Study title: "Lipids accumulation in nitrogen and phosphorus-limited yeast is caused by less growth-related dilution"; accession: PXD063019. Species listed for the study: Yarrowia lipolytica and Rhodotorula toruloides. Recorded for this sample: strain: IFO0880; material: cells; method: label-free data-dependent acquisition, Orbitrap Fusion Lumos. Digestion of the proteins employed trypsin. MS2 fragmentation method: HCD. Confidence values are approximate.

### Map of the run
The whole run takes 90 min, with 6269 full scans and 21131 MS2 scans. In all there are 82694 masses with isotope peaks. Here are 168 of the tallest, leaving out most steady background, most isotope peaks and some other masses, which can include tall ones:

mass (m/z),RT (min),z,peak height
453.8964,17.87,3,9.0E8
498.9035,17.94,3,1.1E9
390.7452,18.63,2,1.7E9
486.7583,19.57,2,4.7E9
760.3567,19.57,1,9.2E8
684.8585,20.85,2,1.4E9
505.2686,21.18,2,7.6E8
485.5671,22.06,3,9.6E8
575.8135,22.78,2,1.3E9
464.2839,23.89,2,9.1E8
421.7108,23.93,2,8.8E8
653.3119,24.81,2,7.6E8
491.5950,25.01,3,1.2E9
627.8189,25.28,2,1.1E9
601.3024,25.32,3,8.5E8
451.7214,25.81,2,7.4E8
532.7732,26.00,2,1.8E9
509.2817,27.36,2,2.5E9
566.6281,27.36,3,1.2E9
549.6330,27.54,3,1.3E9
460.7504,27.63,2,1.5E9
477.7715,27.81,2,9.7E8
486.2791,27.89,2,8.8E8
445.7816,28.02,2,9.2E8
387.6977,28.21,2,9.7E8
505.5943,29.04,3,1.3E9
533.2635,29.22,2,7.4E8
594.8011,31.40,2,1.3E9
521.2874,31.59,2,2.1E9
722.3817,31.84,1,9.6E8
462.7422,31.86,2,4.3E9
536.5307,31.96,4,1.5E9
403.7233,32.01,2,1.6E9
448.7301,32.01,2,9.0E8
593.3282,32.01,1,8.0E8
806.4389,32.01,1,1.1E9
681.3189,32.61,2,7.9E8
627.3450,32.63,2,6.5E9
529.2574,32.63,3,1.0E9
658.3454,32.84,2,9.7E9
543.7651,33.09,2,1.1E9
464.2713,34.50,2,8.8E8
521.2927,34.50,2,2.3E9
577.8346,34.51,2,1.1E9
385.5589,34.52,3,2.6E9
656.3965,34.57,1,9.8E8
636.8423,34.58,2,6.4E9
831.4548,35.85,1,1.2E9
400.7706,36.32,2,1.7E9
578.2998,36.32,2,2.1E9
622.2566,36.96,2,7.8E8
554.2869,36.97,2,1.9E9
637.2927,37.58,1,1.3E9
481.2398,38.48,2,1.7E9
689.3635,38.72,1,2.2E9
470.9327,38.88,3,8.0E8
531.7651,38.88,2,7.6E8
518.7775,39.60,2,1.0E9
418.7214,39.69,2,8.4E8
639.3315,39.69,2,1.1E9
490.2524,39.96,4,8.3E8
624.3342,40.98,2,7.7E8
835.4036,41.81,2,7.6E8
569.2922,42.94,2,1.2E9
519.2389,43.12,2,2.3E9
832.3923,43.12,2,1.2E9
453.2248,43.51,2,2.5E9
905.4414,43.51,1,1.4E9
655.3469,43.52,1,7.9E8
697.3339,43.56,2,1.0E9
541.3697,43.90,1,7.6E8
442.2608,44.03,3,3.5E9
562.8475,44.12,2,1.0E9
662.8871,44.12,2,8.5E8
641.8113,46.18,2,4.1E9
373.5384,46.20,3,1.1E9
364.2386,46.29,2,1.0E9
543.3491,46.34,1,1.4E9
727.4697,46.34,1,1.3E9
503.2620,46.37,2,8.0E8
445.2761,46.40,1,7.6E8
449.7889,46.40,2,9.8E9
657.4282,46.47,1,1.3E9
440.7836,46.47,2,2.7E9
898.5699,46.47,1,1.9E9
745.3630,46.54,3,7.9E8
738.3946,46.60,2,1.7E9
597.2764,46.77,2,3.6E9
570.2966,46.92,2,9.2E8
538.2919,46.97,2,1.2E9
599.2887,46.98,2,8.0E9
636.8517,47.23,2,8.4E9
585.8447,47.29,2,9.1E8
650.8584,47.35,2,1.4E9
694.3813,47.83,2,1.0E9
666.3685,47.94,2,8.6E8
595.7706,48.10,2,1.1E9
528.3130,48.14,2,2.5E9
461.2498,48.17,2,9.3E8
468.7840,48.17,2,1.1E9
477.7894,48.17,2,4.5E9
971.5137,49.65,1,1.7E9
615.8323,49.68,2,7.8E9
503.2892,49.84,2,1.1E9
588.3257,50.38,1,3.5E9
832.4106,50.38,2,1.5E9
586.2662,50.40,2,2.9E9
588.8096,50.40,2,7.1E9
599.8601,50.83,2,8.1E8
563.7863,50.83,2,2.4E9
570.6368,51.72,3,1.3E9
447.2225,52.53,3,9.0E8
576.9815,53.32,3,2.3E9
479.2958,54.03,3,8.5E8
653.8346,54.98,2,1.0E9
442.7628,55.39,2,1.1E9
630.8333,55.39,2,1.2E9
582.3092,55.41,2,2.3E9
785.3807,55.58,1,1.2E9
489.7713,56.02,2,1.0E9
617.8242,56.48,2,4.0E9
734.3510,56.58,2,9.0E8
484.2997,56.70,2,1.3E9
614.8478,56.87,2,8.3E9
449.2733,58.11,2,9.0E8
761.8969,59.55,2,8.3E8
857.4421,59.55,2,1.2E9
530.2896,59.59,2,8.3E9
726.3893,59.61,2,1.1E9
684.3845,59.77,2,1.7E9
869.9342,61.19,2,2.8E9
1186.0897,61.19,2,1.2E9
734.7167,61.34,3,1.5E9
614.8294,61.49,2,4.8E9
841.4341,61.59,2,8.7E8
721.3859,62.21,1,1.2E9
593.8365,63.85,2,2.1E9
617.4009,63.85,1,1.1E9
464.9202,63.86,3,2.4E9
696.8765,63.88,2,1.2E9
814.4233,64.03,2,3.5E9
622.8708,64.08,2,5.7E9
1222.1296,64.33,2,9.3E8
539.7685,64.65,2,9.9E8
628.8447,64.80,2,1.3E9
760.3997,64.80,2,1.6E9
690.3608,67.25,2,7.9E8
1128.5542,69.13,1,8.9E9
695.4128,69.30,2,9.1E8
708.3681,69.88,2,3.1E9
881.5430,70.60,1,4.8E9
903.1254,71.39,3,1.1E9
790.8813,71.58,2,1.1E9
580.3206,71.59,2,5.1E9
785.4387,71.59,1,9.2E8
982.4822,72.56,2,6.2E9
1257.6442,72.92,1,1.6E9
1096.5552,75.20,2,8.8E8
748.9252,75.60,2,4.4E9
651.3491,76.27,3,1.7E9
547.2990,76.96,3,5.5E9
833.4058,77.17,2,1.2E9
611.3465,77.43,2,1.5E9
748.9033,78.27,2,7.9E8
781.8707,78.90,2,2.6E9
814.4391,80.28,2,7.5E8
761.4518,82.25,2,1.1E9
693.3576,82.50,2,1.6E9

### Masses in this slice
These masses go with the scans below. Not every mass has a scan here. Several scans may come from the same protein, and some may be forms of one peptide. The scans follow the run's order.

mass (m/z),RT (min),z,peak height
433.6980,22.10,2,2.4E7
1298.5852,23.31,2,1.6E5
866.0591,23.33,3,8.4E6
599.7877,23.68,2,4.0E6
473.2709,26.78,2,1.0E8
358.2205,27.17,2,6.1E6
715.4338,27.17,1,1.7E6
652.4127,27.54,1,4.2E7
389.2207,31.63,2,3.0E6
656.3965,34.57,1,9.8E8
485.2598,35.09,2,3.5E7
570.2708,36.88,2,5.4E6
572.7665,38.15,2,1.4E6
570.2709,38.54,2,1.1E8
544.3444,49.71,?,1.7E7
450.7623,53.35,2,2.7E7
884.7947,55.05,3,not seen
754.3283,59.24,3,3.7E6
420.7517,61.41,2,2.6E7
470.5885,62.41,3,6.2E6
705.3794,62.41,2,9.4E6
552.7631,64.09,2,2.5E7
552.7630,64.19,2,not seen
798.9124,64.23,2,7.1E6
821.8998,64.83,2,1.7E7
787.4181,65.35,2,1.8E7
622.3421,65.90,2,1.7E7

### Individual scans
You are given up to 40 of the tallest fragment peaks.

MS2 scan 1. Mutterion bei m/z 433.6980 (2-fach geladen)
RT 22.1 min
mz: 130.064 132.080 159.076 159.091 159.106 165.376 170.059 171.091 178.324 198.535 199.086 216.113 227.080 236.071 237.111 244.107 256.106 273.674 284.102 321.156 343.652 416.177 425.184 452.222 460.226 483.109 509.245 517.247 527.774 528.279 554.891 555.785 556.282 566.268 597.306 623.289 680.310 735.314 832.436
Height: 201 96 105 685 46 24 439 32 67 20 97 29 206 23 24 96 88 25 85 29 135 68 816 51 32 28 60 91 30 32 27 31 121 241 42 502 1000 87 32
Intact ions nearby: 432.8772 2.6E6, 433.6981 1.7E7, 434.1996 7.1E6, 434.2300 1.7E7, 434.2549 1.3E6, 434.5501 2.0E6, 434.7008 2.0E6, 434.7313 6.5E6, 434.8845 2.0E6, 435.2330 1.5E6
Potential peptides:
1) WGGGGGGRY	0.99
Ions assigned: y8+ at 680.310, precursor-NH3++ at 425.184, imm. W at 159.091, y7+ at 623.289, y6+ at 566.268, b2+ at 244.107, y5+ at 509.245, y4+ at 452.222, y2-NH3+ at 321.156, a2+ at 216.113

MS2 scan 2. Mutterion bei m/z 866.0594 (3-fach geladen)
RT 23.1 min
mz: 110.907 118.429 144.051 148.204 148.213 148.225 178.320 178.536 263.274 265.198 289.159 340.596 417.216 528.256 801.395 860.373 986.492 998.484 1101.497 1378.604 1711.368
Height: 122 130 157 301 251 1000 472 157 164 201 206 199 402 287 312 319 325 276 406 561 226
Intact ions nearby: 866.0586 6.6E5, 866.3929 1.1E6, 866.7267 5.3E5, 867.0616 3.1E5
Potential peptides:
1) APQHGQGPPQGYGGYDGQQQQQGGR	0.90
Ions assigned: y13+ at 1378.604, y10+ at 1101.497, y4+ at 417.216, y9+ at 986.492, precursor-NH3+++ at 860.373, y7+ at 801.395, b11++ at 528.256, b10+ at 998.484, y3+ at 289.159

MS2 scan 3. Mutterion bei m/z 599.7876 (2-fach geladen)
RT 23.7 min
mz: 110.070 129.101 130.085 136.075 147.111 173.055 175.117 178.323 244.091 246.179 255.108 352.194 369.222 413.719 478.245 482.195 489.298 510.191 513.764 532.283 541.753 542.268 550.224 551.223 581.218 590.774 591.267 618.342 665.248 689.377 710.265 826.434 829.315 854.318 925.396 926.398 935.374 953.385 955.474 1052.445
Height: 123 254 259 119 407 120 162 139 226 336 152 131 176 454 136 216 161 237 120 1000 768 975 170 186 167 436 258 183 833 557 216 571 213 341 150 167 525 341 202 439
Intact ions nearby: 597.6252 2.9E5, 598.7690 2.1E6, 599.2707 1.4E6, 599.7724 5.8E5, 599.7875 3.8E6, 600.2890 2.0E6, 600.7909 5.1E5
Potential peptides:
1) DGAEHAEGSVVK	0.99
Ions assigned: y11++ at 542.268, y8+ at 826.434, y7+ at 689.377, b10-H2O+ at 935.374, y8++ at 413.719, b11+ at 1052.445, precursor-H2O++ at 590.774, y1+ at 147.111, b9+ at 854.318, b10+ at 953.385, y2+ at 246.179, y1-NH3+ at 130.085, precursor-NH3++ at 591.267, y1-H2O+ at 129.101, b5+ at 510.191, b3+ at 244.091, b7+ at 710.265, a5+ at 482.195, y9+ at 955.474, y6+ at 618.342, b6+ at 581.218, a10+ isotope at 926.398, y5+ at 489.298, a10+ at 925.396, y9++ at 478.245, imm. H at 110.070, b2+ at 173.055, y10++ at 513.764

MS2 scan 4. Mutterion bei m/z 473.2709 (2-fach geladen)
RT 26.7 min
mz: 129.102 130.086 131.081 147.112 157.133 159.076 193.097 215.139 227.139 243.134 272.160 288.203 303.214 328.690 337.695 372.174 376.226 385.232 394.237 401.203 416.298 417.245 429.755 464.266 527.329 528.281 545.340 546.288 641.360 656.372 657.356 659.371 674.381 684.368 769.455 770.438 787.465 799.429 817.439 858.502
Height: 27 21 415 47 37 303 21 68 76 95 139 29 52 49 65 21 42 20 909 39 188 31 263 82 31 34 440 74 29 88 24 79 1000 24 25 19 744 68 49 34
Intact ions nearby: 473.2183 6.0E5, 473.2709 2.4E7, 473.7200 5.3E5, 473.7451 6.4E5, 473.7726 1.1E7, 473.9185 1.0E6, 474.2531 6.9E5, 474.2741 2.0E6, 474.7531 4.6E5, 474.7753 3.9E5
Potential peptides:
1) SALEELRK	0.99
Ions assigned: y5+ at 674.381, y6++ at 394.237, y6+ at 787.465, y4+ at 545.340, a2+ at 131.081, b2+ at 159.076, y7++ at 429.755, y3+ at 416.298, b3+ at 272.160, int. LE at 243.134, y5-H2O+ at 656.372, precursor-H2O++ at 464.266, b7+ at 799.429, int. LE-CO at 215.139, y5++ at 337.695, y2+ at 303.214, y5-H2O++ at 328.690, y1+ at 147.112, b4+ at 401.203, y7+ at 858.502, int. EELR at 528.281, y4-H2O+ at 527.329, y1-H2O+ at 129.102, y6-H2O+ at 769.455, y5-NH3+ at 657.356, y1-NH3+ at 130.086, int. LEE at 372.174, y6-H2O++ at 385.232, y6-NH3+ at 770.438

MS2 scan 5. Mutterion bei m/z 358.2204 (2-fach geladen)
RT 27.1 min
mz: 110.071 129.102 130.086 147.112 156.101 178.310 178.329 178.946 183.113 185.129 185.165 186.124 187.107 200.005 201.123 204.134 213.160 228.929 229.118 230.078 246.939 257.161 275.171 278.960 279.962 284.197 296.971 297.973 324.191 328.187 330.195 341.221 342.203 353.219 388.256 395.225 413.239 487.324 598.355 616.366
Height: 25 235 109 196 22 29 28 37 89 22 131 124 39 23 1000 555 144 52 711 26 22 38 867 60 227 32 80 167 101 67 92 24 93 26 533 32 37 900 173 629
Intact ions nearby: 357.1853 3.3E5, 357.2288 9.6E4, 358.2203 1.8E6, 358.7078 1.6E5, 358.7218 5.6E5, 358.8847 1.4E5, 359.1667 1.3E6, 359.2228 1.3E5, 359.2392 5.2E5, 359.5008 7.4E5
Potential peptides:
1) VEVLAGK	0.95
Ions assigned: a2+ at 201.123, y5+ at 487.324, y3+ at 275.171, b2+ at 229.118, y6+ at 616.366, y2+ at 204.134, y4+ at 388.256, y1-H2O+ at 129.102, y1+ at 147.112, y6-H2O+ at 598.355, int. VL at 213.160, int. VL-CO at 185.165, y2-H2O+ at 186.124, y1-NH3+ at 130.086, int. EVL-H2O at 324.191, int. EVL at 342.203, b3+ at 328.187, y2-NH3+ at 187.107, y3-H2O+ at 257.161, int. EVLA at 413.239, int. VLA at 284.197, int. VLAG at 341.221, int. LA at 185.129

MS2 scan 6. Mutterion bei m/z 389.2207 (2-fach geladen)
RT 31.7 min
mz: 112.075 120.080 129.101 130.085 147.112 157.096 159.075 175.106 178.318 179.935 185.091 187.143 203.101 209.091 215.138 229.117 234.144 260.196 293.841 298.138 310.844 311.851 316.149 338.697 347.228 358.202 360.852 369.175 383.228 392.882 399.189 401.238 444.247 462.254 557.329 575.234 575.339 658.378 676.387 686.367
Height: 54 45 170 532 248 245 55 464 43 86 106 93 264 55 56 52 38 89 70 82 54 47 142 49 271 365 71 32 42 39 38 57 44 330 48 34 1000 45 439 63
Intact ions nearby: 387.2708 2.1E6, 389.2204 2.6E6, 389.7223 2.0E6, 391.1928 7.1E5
Potential peptides:
1) TTLDSLK	0.95
Ions assigned: y5+ at 575.339, y1-NH3+ at 130.085, a2+ at 175.106, y6+ at 676.387, y4+ at 462.254, y3+ at 347.228, b2+ at 203.101, y1+ at 147.112, y1-H2O+ at 129.101, int. LDS at 316.149, b2-H2O+ at 185.091, int. TL-CO at 187.143, y2+ at 260.196, int. LDS-H2O at 298.138, int. TL at 215.138, int. LD at 229.117, y6++ at 338.697, y5-H2O+ at 557.329, y6-H2O+ at 658.378, y4-H2O+ at 444.247

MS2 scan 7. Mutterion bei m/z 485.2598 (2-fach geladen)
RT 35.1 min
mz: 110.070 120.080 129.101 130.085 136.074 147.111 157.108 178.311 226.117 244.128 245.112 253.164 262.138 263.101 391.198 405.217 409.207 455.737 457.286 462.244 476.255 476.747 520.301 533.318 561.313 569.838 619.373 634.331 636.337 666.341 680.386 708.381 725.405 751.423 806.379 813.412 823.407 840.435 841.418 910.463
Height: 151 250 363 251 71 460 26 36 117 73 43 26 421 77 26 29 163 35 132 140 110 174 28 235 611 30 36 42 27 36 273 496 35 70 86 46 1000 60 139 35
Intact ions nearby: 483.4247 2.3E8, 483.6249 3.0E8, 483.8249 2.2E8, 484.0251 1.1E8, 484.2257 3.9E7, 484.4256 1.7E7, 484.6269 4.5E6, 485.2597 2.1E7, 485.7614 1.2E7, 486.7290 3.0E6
Potential peptides:
1) RFTGVFDK	0.99
Ions assigned: b7+ at 823.407, b5+ at 561.313, b6+ at 708.381, y1+ at 147.111, y2+ at 262.138, y1-H2O+ at 129.101, a6+ at 680.386, y1-NH3+ at 130.085, imm. F at 120.080, a5+ at 533.318, precursor-NH3++ at 476.747, y3+ at 409.207, b4+ at 462.244, precursor-H2O++ at 476.255, b7-NH3+ at 806.379, int. FD at 263.101, y2-H2O+ at 244.128, y7+ at 813.412, y2-NH3+ at 245.112, y6+ at 666.341, y3-H2O+ at 391.198

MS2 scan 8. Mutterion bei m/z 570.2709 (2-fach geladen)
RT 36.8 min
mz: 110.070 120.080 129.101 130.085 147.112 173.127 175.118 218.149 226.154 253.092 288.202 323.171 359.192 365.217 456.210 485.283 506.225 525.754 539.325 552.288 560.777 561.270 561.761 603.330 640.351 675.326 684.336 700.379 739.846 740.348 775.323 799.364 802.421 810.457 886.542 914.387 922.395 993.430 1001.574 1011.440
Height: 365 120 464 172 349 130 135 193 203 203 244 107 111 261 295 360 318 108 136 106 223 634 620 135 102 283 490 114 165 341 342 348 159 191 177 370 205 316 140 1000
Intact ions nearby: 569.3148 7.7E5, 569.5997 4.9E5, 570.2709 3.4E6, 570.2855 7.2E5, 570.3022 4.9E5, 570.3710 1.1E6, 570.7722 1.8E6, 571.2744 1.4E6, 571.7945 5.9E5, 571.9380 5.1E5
Potential peptides:
1) KPDDGFDFAK	0.99
Ions assigned: y9+ at 1011.440, precursor-H2O++ at 561.270, precursor-NH3++ at 561.761, y6+ at 684.336, y1-H2O+ at 129.101, y8+ at 914.387, y1+ at 147.112, y7+ at 799.364, b7+ at 775.323, y9++ at 506.225, b9+ at 993.430, b4+ at 456.210, y3+ at 365.217, b8+ at 922.395, b2+ at 226.154, y2+ at 218.149, y1-NH3+ at 130.085, imm. F at 120.080, b3-H2O+ at 323.171

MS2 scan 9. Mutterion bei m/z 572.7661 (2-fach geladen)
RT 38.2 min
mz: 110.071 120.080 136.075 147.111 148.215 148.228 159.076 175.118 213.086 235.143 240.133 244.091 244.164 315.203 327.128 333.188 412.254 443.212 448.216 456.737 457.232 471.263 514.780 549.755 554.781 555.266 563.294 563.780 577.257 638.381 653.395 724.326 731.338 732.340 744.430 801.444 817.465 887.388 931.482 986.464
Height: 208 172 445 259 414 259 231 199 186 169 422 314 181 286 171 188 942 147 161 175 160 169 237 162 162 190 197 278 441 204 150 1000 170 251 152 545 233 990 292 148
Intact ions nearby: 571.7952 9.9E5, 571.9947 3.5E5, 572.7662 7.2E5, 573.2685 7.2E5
Potential peptides:
1) ASVYFEDTGR	0.99
Ions assigned: y6+ at 724.326, y7+ at 887.388, imm. Y at 136.075, y5+ at 577.257, b3-H2O+ at 240.133, b2+ at 159.076, y1+ at 175.118, y3+ at 333.188, imm. F at 120.080, y4+ at 448.216, y8+ at 986.464

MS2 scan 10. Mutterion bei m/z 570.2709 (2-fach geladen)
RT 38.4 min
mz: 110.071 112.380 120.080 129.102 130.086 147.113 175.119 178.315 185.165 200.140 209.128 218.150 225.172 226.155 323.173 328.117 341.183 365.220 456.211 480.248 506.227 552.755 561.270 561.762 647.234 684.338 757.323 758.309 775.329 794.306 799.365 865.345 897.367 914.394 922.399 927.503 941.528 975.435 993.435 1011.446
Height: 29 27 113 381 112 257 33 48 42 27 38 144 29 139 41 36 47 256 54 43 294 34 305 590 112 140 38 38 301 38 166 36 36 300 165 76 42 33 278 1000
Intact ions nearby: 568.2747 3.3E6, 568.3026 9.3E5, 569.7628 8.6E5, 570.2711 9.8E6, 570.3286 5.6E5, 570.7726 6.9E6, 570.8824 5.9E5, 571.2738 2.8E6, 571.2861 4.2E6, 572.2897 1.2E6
Same precursor as scan 8, but 2 min later. Recurring here: that scan's y1+, y2+, y3+, y6+, y7+, y8+, y9+ and y9++.
Potential peptides:
1) KPDDGFDFAK	0.99
Ions assigned: y9+ at 1011.446, precursor-NH3++ at 561.762, y1-H2O+ at 129.102, precursor-H2O++ at 561.270, b7+ at 775.329, y8+ at 914.394, y9++ at 506.227, b9+ at 993.435, y1+ at 147.113, y3+ at 365.220, y7+ at 799.365, b8+ at 922.399, y2+ at 218.150, y6+ at 684.338, b2+ at 226.155, imm. F at 120.080, y1-NH3+ at 130.086, int. PDDGFD at 647.234, b4+ at 456.211, b3+ at 341.183, y4+ at 480.248, b3-H2O+ at 323.173, b2-NH3+ at 209.128, b7-H2O+ at 757.323, b7-NH3+ at 758.309, y8-NH3+ at 897.367, int. PDD at 328.117, y2-H2O+ at 200.140

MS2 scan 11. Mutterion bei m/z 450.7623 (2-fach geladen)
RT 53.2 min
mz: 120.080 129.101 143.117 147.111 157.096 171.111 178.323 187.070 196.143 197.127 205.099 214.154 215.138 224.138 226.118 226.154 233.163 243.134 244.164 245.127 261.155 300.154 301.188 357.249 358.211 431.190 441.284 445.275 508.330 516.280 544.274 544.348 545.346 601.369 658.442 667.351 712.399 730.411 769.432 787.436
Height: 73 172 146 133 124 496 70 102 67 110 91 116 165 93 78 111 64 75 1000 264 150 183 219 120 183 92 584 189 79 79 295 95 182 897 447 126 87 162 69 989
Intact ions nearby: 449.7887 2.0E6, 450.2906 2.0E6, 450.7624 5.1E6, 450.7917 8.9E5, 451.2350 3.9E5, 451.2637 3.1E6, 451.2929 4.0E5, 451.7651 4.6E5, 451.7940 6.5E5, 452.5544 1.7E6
Potential peptides:
1) LGEPFIPK	0.99
Ions assigned: y2+ at 244.164, y7+ at 787.436, y5+ at 601.369, b2+ at 171.111, b5+ at 544.274, int. PF at 245.127, y5++ at 301.188, b3+ at 300.154, int. PFI at 358.211, y1-H2O+ at 129.101, y6+ at 730.411, a2+ at 143.117, y1+ at 147.111, y3+ at 357.249, y2-H2O+ at 226.154, int. GE at 187.070, int. GEPF at 431.190, y6-H2O+ at 712.399, a5+ at 516.280, imm. F at 120.080

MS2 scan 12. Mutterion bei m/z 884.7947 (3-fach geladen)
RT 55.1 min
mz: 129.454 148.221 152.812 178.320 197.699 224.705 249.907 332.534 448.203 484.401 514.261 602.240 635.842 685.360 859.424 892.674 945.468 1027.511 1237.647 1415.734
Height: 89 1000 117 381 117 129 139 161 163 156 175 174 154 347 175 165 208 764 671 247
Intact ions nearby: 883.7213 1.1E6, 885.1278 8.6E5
Potential peptides:
1) RSAAPTTPYLGTAQPLPASAAAASPER	0.60
2) anything else	0.40
Ions assigned: y11+ at 1027.511, y13+ at 1237.647, b7+ at 685.360, b14+ at 1415.734, b9+ at 945.468, y11++ at 514.261, y9+ at 859.424

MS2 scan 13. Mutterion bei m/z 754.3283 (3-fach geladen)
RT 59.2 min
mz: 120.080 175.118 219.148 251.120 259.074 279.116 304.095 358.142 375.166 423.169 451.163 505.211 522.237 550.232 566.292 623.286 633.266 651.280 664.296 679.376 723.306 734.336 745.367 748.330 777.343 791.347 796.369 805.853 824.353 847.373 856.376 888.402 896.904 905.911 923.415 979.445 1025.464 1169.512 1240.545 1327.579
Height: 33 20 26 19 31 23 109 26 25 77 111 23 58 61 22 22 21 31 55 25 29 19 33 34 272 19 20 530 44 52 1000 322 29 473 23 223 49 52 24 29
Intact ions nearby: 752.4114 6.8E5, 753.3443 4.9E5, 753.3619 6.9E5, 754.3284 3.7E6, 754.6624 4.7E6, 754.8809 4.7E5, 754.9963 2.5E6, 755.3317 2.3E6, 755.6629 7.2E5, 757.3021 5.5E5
Potential peptides:
1) N(+0.98)GMFVTGPESAGSHPGPAC(+125.05)YR	0.95
Ions assigned: y16++ at 856.376, y15++ at 805.853, y17++ at 905.911, y7+ at 888.402, y14++ at 777.343, y18++ at 979.445, b4+ at 451.163, b3+ at 304.095, a4+ at 423.169, b5+ at 550.232, a5+ at 522.237, y12++ at 664.296, y16-H2O++ at 847.373, y10+ at 1169.512, y8+ at 1025.464, precursor-H2O+++ at 748.330, imm. F at 120.080, b6+ at 651.280, y12+ at 1327.579, y17-H2O++ at 896.904, y11+ at 1240.545, int. MF at 279.116, a6+ at 623.286, b6-H2O+ at 633.266, y1+ at 175.118, y6+ at 791.347, int. MF-CO at 251.120

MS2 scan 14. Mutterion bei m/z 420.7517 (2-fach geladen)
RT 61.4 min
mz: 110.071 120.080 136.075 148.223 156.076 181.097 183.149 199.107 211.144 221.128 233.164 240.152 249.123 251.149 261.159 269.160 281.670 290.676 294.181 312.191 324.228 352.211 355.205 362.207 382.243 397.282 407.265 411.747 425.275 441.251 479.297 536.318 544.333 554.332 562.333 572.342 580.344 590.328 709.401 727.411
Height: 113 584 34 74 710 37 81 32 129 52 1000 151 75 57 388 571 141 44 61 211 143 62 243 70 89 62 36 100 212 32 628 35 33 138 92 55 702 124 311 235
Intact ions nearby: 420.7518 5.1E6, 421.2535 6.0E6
Potential peptides:
1) IFTPILH	0.95
Ions assigned: a2+ at 233.164, y1+ at 156.076, y5+ at 580.344, y4+ at 479.297, imm. F at 120.080, y2+ at 269.160, b2+ at 261.159, y6-H2O+ at 709.401, y6-H2O++ at 355.205, y6+ at 727.411, int. TPIL at 425.275, int. TPI at 312.191, y4++ at 240.152, int. PIL at 324.228, y5-H2O++ at 281.670, b5-H2O+ at 554.332, int. PI at 211.144, imm. H at 110.071, precursor-H2O++ at 411.747, y5-H2O+ at 562.333, y3+ at 382.243, int. PI-CO at 183.149, int. FT at 249.123, b3+ at 362.207, int. TPI-H2O at 294.181, y2-H2O+ at 251.149, b5+ at 572.342, int. FT-CO at 221.128, y5++ at 290.676, int. TP-H2O at 181.097, b4-H2O+ at 441.251, int. TP at 199.107

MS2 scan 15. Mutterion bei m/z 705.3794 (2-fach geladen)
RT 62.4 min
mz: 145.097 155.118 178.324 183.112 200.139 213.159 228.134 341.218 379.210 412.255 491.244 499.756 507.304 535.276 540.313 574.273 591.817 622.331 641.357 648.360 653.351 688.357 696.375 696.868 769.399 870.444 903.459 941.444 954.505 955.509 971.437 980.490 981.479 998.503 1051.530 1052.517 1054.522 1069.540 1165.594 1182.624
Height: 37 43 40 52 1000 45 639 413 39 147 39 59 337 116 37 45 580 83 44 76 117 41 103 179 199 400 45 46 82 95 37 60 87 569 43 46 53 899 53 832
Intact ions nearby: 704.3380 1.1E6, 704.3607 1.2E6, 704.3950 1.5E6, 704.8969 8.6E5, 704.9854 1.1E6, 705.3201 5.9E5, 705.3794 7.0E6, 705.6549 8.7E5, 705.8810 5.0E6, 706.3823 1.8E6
Potential peptides:
1) NILAQTFDGFRK	0.99
Ions assigned: a2+ at 200.139, y9+ at 1069.540, y10+ at 1182.624, b2+ at 228.134, y10++ at 591.817, y8+ at 998.503, b3+ at 341.218, y7+ at 870.444, y4+ at 507.304, y6+ at 769.399, precursor-NH3++ at 696.868, b4+ at 412.255, y9++ at 535.276, precursor-H2O++ at 696.375, y8-NH3+ at 981.479, y5+ at 622.331, y11++ at 648.360, y8-H2O+ at 980.490, y8++ at 499.756, y10-NH3+ at 1165.594, y9-NH3+ at 1052.517, b8+ at 903.459, b6+ at 641.357, y9-H2O+ at 1051.530, y8-NH3++ at 491.244, b5+ at 540.313

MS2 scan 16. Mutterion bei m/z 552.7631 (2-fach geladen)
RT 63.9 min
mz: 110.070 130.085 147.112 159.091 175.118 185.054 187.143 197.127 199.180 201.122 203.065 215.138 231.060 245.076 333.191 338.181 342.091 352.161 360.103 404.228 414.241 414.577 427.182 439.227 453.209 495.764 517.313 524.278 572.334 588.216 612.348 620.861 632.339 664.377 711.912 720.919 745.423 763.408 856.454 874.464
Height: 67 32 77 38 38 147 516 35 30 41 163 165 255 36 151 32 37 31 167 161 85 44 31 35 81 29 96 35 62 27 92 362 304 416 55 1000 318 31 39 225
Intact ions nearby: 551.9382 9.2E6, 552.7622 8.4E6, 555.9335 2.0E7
Potential peptides:
1) DDELDIAWK	0.99
Ions assigned: y6+ at 745.423, y5+ at 632.339, b2+ at 231.060, y7+ at 874.464, b3+ at 360.103, a2+ at 203.065, y3+ at 404.228, y2+ at 333.191, y4+ at 517.313, y1+ at 147.112, y7-H2O+ at 856.454, imm. W at 159.091, b3-H2O+ at 342.091, y1-NH3+ at 130.085, b5+ at 588.216

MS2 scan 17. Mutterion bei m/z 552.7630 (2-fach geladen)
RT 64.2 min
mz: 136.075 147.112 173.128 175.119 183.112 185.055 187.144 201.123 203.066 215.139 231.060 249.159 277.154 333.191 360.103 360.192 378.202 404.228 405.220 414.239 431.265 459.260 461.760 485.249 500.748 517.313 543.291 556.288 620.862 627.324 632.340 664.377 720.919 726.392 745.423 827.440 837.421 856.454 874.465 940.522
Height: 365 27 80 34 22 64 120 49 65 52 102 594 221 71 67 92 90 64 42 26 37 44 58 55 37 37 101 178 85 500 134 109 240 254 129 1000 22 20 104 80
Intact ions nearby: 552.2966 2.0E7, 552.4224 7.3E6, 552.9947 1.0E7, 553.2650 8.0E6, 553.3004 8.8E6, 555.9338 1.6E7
Same precursor as scan 16 and at about the same time. The peaks in common include that scan's b3+, y1+, y2+, y3+, y4+, y5+, y6+ and y7+.
Potential peptides:
1) DDELDIAWK	0.90
Ions assigned: y5+ at 632.340, y6+ at 745.423, y7+ at 874.465, b2+ at 231.060, y2+ at 333.191, b3+ at 360.103, a2+ at 203.066, y3+ at 404.228, y4+ at 517.313, y1+ at 147.112, y7-H2O+ at 856.454

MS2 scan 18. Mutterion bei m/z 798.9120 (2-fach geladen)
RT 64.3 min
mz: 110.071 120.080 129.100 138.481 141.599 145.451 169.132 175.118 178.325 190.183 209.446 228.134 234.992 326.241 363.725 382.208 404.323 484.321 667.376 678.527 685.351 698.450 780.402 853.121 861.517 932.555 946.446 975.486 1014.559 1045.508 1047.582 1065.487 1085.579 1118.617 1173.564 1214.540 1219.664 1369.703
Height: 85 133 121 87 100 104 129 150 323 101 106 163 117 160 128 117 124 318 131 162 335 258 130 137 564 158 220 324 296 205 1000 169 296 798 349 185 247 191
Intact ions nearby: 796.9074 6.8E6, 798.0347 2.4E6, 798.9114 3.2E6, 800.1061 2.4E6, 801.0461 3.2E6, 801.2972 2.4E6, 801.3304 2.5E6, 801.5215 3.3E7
Potential peptides:
1) GMSTTADAYLTPVLR as its M+1 isotope	0.99
Ions assigned: y9+ at 1047.582, y10+ at 1118.617, y7+ at 861.517, y4+ at 484.321, y6+ at 698.450, y11+ at 1219.664, y8+ at 932.555, y1+ at 175.118

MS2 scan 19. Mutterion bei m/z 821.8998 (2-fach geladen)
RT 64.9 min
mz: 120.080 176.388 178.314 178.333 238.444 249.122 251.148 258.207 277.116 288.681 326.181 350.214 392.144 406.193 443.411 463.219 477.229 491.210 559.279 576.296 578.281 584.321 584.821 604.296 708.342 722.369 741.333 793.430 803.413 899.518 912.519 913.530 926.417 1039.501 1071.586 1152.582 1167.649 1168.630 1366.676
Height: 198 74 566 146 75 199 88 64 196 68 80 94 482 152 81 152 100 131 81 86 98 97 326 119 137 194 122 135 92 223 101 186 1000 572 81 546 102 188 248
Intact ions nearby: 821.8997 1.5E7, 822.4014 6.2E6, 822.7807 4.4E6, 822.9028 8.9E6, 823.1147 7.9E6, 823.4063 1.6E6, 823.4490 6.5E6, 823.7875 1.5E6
Potential peptides:
1) FEDVLLGQYTASGDK	0.99
Ions assigned: y9+ at 926.417, y10+ at 1039.501, y11+ at 1152.582, b3+ at 392.144, y13+ at 1366.676, a2+ at 249.122, imm. F at 120.080, b2+ at 277.116, a4+ at 463.219, y4+ at 406.193, b4+ at 491.210, y7+ at 741.333, b5+ at 604.296, y5+ at 477.229, y6+ at 578.281

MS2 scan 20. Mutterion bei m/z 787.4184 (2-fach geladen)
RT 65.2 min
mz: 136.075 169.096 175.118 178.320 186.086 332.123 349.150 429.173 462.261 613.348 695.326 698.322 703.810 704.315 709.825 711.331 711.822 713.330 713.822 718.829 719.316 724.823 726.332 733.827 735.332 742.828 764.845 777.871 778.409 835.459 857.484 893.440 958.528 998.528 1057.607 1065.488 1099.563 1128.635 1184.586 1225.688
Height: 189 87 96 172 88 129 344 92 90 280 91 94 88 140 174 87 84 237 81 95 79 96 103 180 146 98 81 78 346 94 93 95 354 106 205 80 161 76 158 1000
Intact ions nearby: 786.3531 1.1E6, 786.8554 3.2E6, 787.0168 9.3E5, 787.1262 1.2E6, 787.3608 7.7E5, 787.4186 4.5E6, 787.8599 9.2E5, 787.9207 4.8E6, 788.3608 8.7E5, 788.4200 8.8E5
Potential peptides:
1) QGYPAVTDANLVLGR	0.99
Ions assigned: y12+ at 1225.688, y9+ at 958.528, precursor-H2O++ at 778.409, b3+ at 349.150, y12++ at 613.348, y10+ at 1057.607, imm. Y at 136.075, b3-NH3+ at 332.123, y1+ at 175.118, y8+ at 857.484, b4-NH3+ at 429.173, b2+ at 186.086, int. PA at 169.096, y11+ at 1128.635

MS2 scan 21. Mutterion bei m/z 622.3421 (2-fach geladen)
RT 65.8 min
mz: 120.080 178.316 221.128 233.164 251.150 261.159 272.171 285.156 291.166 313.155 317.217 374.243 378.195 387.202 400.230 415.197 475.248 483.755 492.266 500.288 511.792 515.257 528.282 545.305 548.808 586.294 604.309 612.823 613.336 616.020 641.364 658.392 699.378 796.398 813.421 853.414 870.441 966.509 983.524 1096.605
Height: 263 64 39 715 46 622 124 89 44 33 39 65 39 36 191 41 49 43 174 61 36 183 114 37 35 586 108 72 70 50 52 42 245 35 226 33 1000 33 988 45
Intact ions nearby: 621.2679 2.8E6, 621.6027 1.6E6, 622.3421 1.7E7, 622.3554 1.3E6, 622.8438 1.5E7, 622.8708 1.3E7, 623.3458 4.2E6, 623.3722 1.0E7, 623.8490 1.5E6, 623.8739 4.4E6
Potential peptides:
1) FLLGNLADQPR	0.99
Ions assigned: y8+ at 870.441, y9+ at 983.524, a2+ at 233.164, b2+ at 261.159, y5+ at 586.294, imm. F at 120.080, y6+ at 699.378, y7+ at 813.421, y3+ at 400.230, y4+ at 515.257, y9++ at 492.266, y2+ at 272.171, b5-NH3+ at 528.282, int. LGN at 285.156, precursor-H2O++ at 613.336, b3+ at 374.243, b6-NH3+ at 641.364, y10+ at 1096.605, y9-NH3++ at 483.755, b6+ at 658.392, b5+ at 545.305, y10++ at 548.808, y7-NH3+ at 796.398, y8-NH3+ at 853.414

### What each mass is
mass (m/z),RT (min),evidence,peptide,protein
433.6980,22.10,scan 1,WGGGGGGRY,Polyadenylation factor subunit 2 (A0A0K3CFR4)
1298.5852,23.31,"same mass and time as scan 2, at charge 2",APQHGQGPPQGYGGYDGQQQQQGGR,Polyadenylation factor subunit 2 (A0A0K3CFR4)
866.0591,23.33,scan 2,APQHGQGPPQGYGGYDGQQQQQGGR,Polyadenylation factor subunit 2 (A0A0K3CFR4)
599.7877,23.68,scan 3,DGAEHAEGSVVK,5-oxoprolinase (A0A0K3CGA1)
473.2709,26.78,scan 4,SALEELRK,5-oxoprolinase (A0A0K3CGA1)
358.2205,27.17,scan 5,VEVLAGK,Acyl-CoA N-acyltransferase (A0A0K3CA32)
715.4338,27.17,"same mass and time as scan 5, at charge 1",VEVLAGK,Acyl-CoA N-acyltransferase (A0A0K3CA32)
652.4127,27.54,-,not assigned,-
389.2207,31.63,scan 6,TTLDSLK,BY PROTMAP: gi|342319478|gb|EGU11426.1| Proteophosphoglycan ppg4 [Rhodotorula glutinis ATCC 204091] (A0A0K3CN67)
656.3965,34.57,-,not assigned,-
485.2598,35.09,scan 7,RFTGVFDK,Acyl-CoA N-acyltransferase (A0A0K3CA32)
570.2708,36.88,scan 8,KPDDGFDFAK,5-oxoprolinase (A0A0K3CGA1)
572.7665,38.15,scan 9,ASVYFEDTGR,5-oxoprolinase (A0A0K3CGA1)
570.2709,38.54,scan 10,KPDDGFDFAK,5-oxoprolinase (A0A0K3CGA1)
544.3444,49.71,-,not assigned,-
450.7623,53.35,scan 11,LGEPFIPK,Acyl-CoA N-acyltransferase (A0A0K3CA32)
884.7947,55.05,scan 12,RSAAPTTPYLGTAQPLPASAAAASPER (uncertain),"BY PROTMAP: gi|342319478|gb|EGU11426.1| Proteophosphoglycan ppg4 [Rhodotorula glutinis ATCC 204091] (A0A0K3CN67), if the peptide is right"
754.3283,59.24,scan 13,N(+0.98)GMFVTGPESAGSHPGPAC(+125.05)YR,5-oxoprolinase (A0A0K3CGA1)
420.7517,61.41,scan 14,IFTPILH,Glucose-6-phosphate 1-dehydrogenase (A0A061B2U4)
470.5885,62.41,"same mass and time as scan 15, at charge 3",NILAQTFDGFRK,isoleucine--tRNA ligase (A0A0K3CHQ3)
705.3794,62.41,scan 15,NILAQTFDGFRK,isoleucine--tRNA ligase (A0A0K3CHQ3)
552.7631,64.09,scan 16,DDELDIAWK,Glucose-6-phosphate 1-dehydrogenase (A0A061B2U4)
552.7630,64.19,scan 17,DDELDIAWK,Glucose-6-phosphate 1-dehydrogenase (A0A061B2U4)
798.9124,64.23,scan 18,GMSTTADAYLTPVLR as its M+1 isotope,5-oxoprolinase (A0A0K3CGA1)
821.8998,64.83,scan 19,FEDVLLGQYTASGDK,Glucose-6-phosphate 1-dehydrogenase (A0A061B2U4)
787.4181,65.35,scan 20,QGYPAVTDANLVLGR,5-oxoprolinase (A0A0K3CGA1)
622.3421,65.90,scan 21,FLLGNLADQPR,isoleucine--tRNA ligase (A0A0K3CHQ3)

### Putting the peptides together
- Scans 1 and 2: 2 peptides of Polyadenylation factor subunit 2 (FGENESH: predicted gene_7.24, A0A0K3CFR4). These scans cover residues 553-577 and 625-633 of its 633 residues.
- Scans 3, 4, 8, 9, 10, 13, 18 and 20: 7 peptides of 5-oxoprolinase (FGENESH: predicted gene_7.209, A0A0K3CGA1). These scans cover residues 177-188, 266-280, 412-432, 434-448, 473-480, 629-638 and 706-715 of its 766 residues.
- Scans 5, 7 and 11: 3 peptides of Acyl-CoA N-acyltransferase (FGENESH: predicted gene_3.40, A0A0K3CA32). These scans cover residues 172-179, 240-247 and 254-260 of its 396 residues.
- Scans 14, 16, 17 and 19: 3 peptides of Glucose-6-phosphate 1-dehydrogenase (RHTO0S_09e01750g, A0A061B2U4). These scans cover residues 306-320 and 455-470 of its 517 residues.
- Scans 15 and 21: 2 peptides of isoleucine--tRNA ligase (FGENESH: predicted gene_7.413, A0A0K3CHQ3). These scans cover residues 756-767 and 774-784 of its 1081 residues.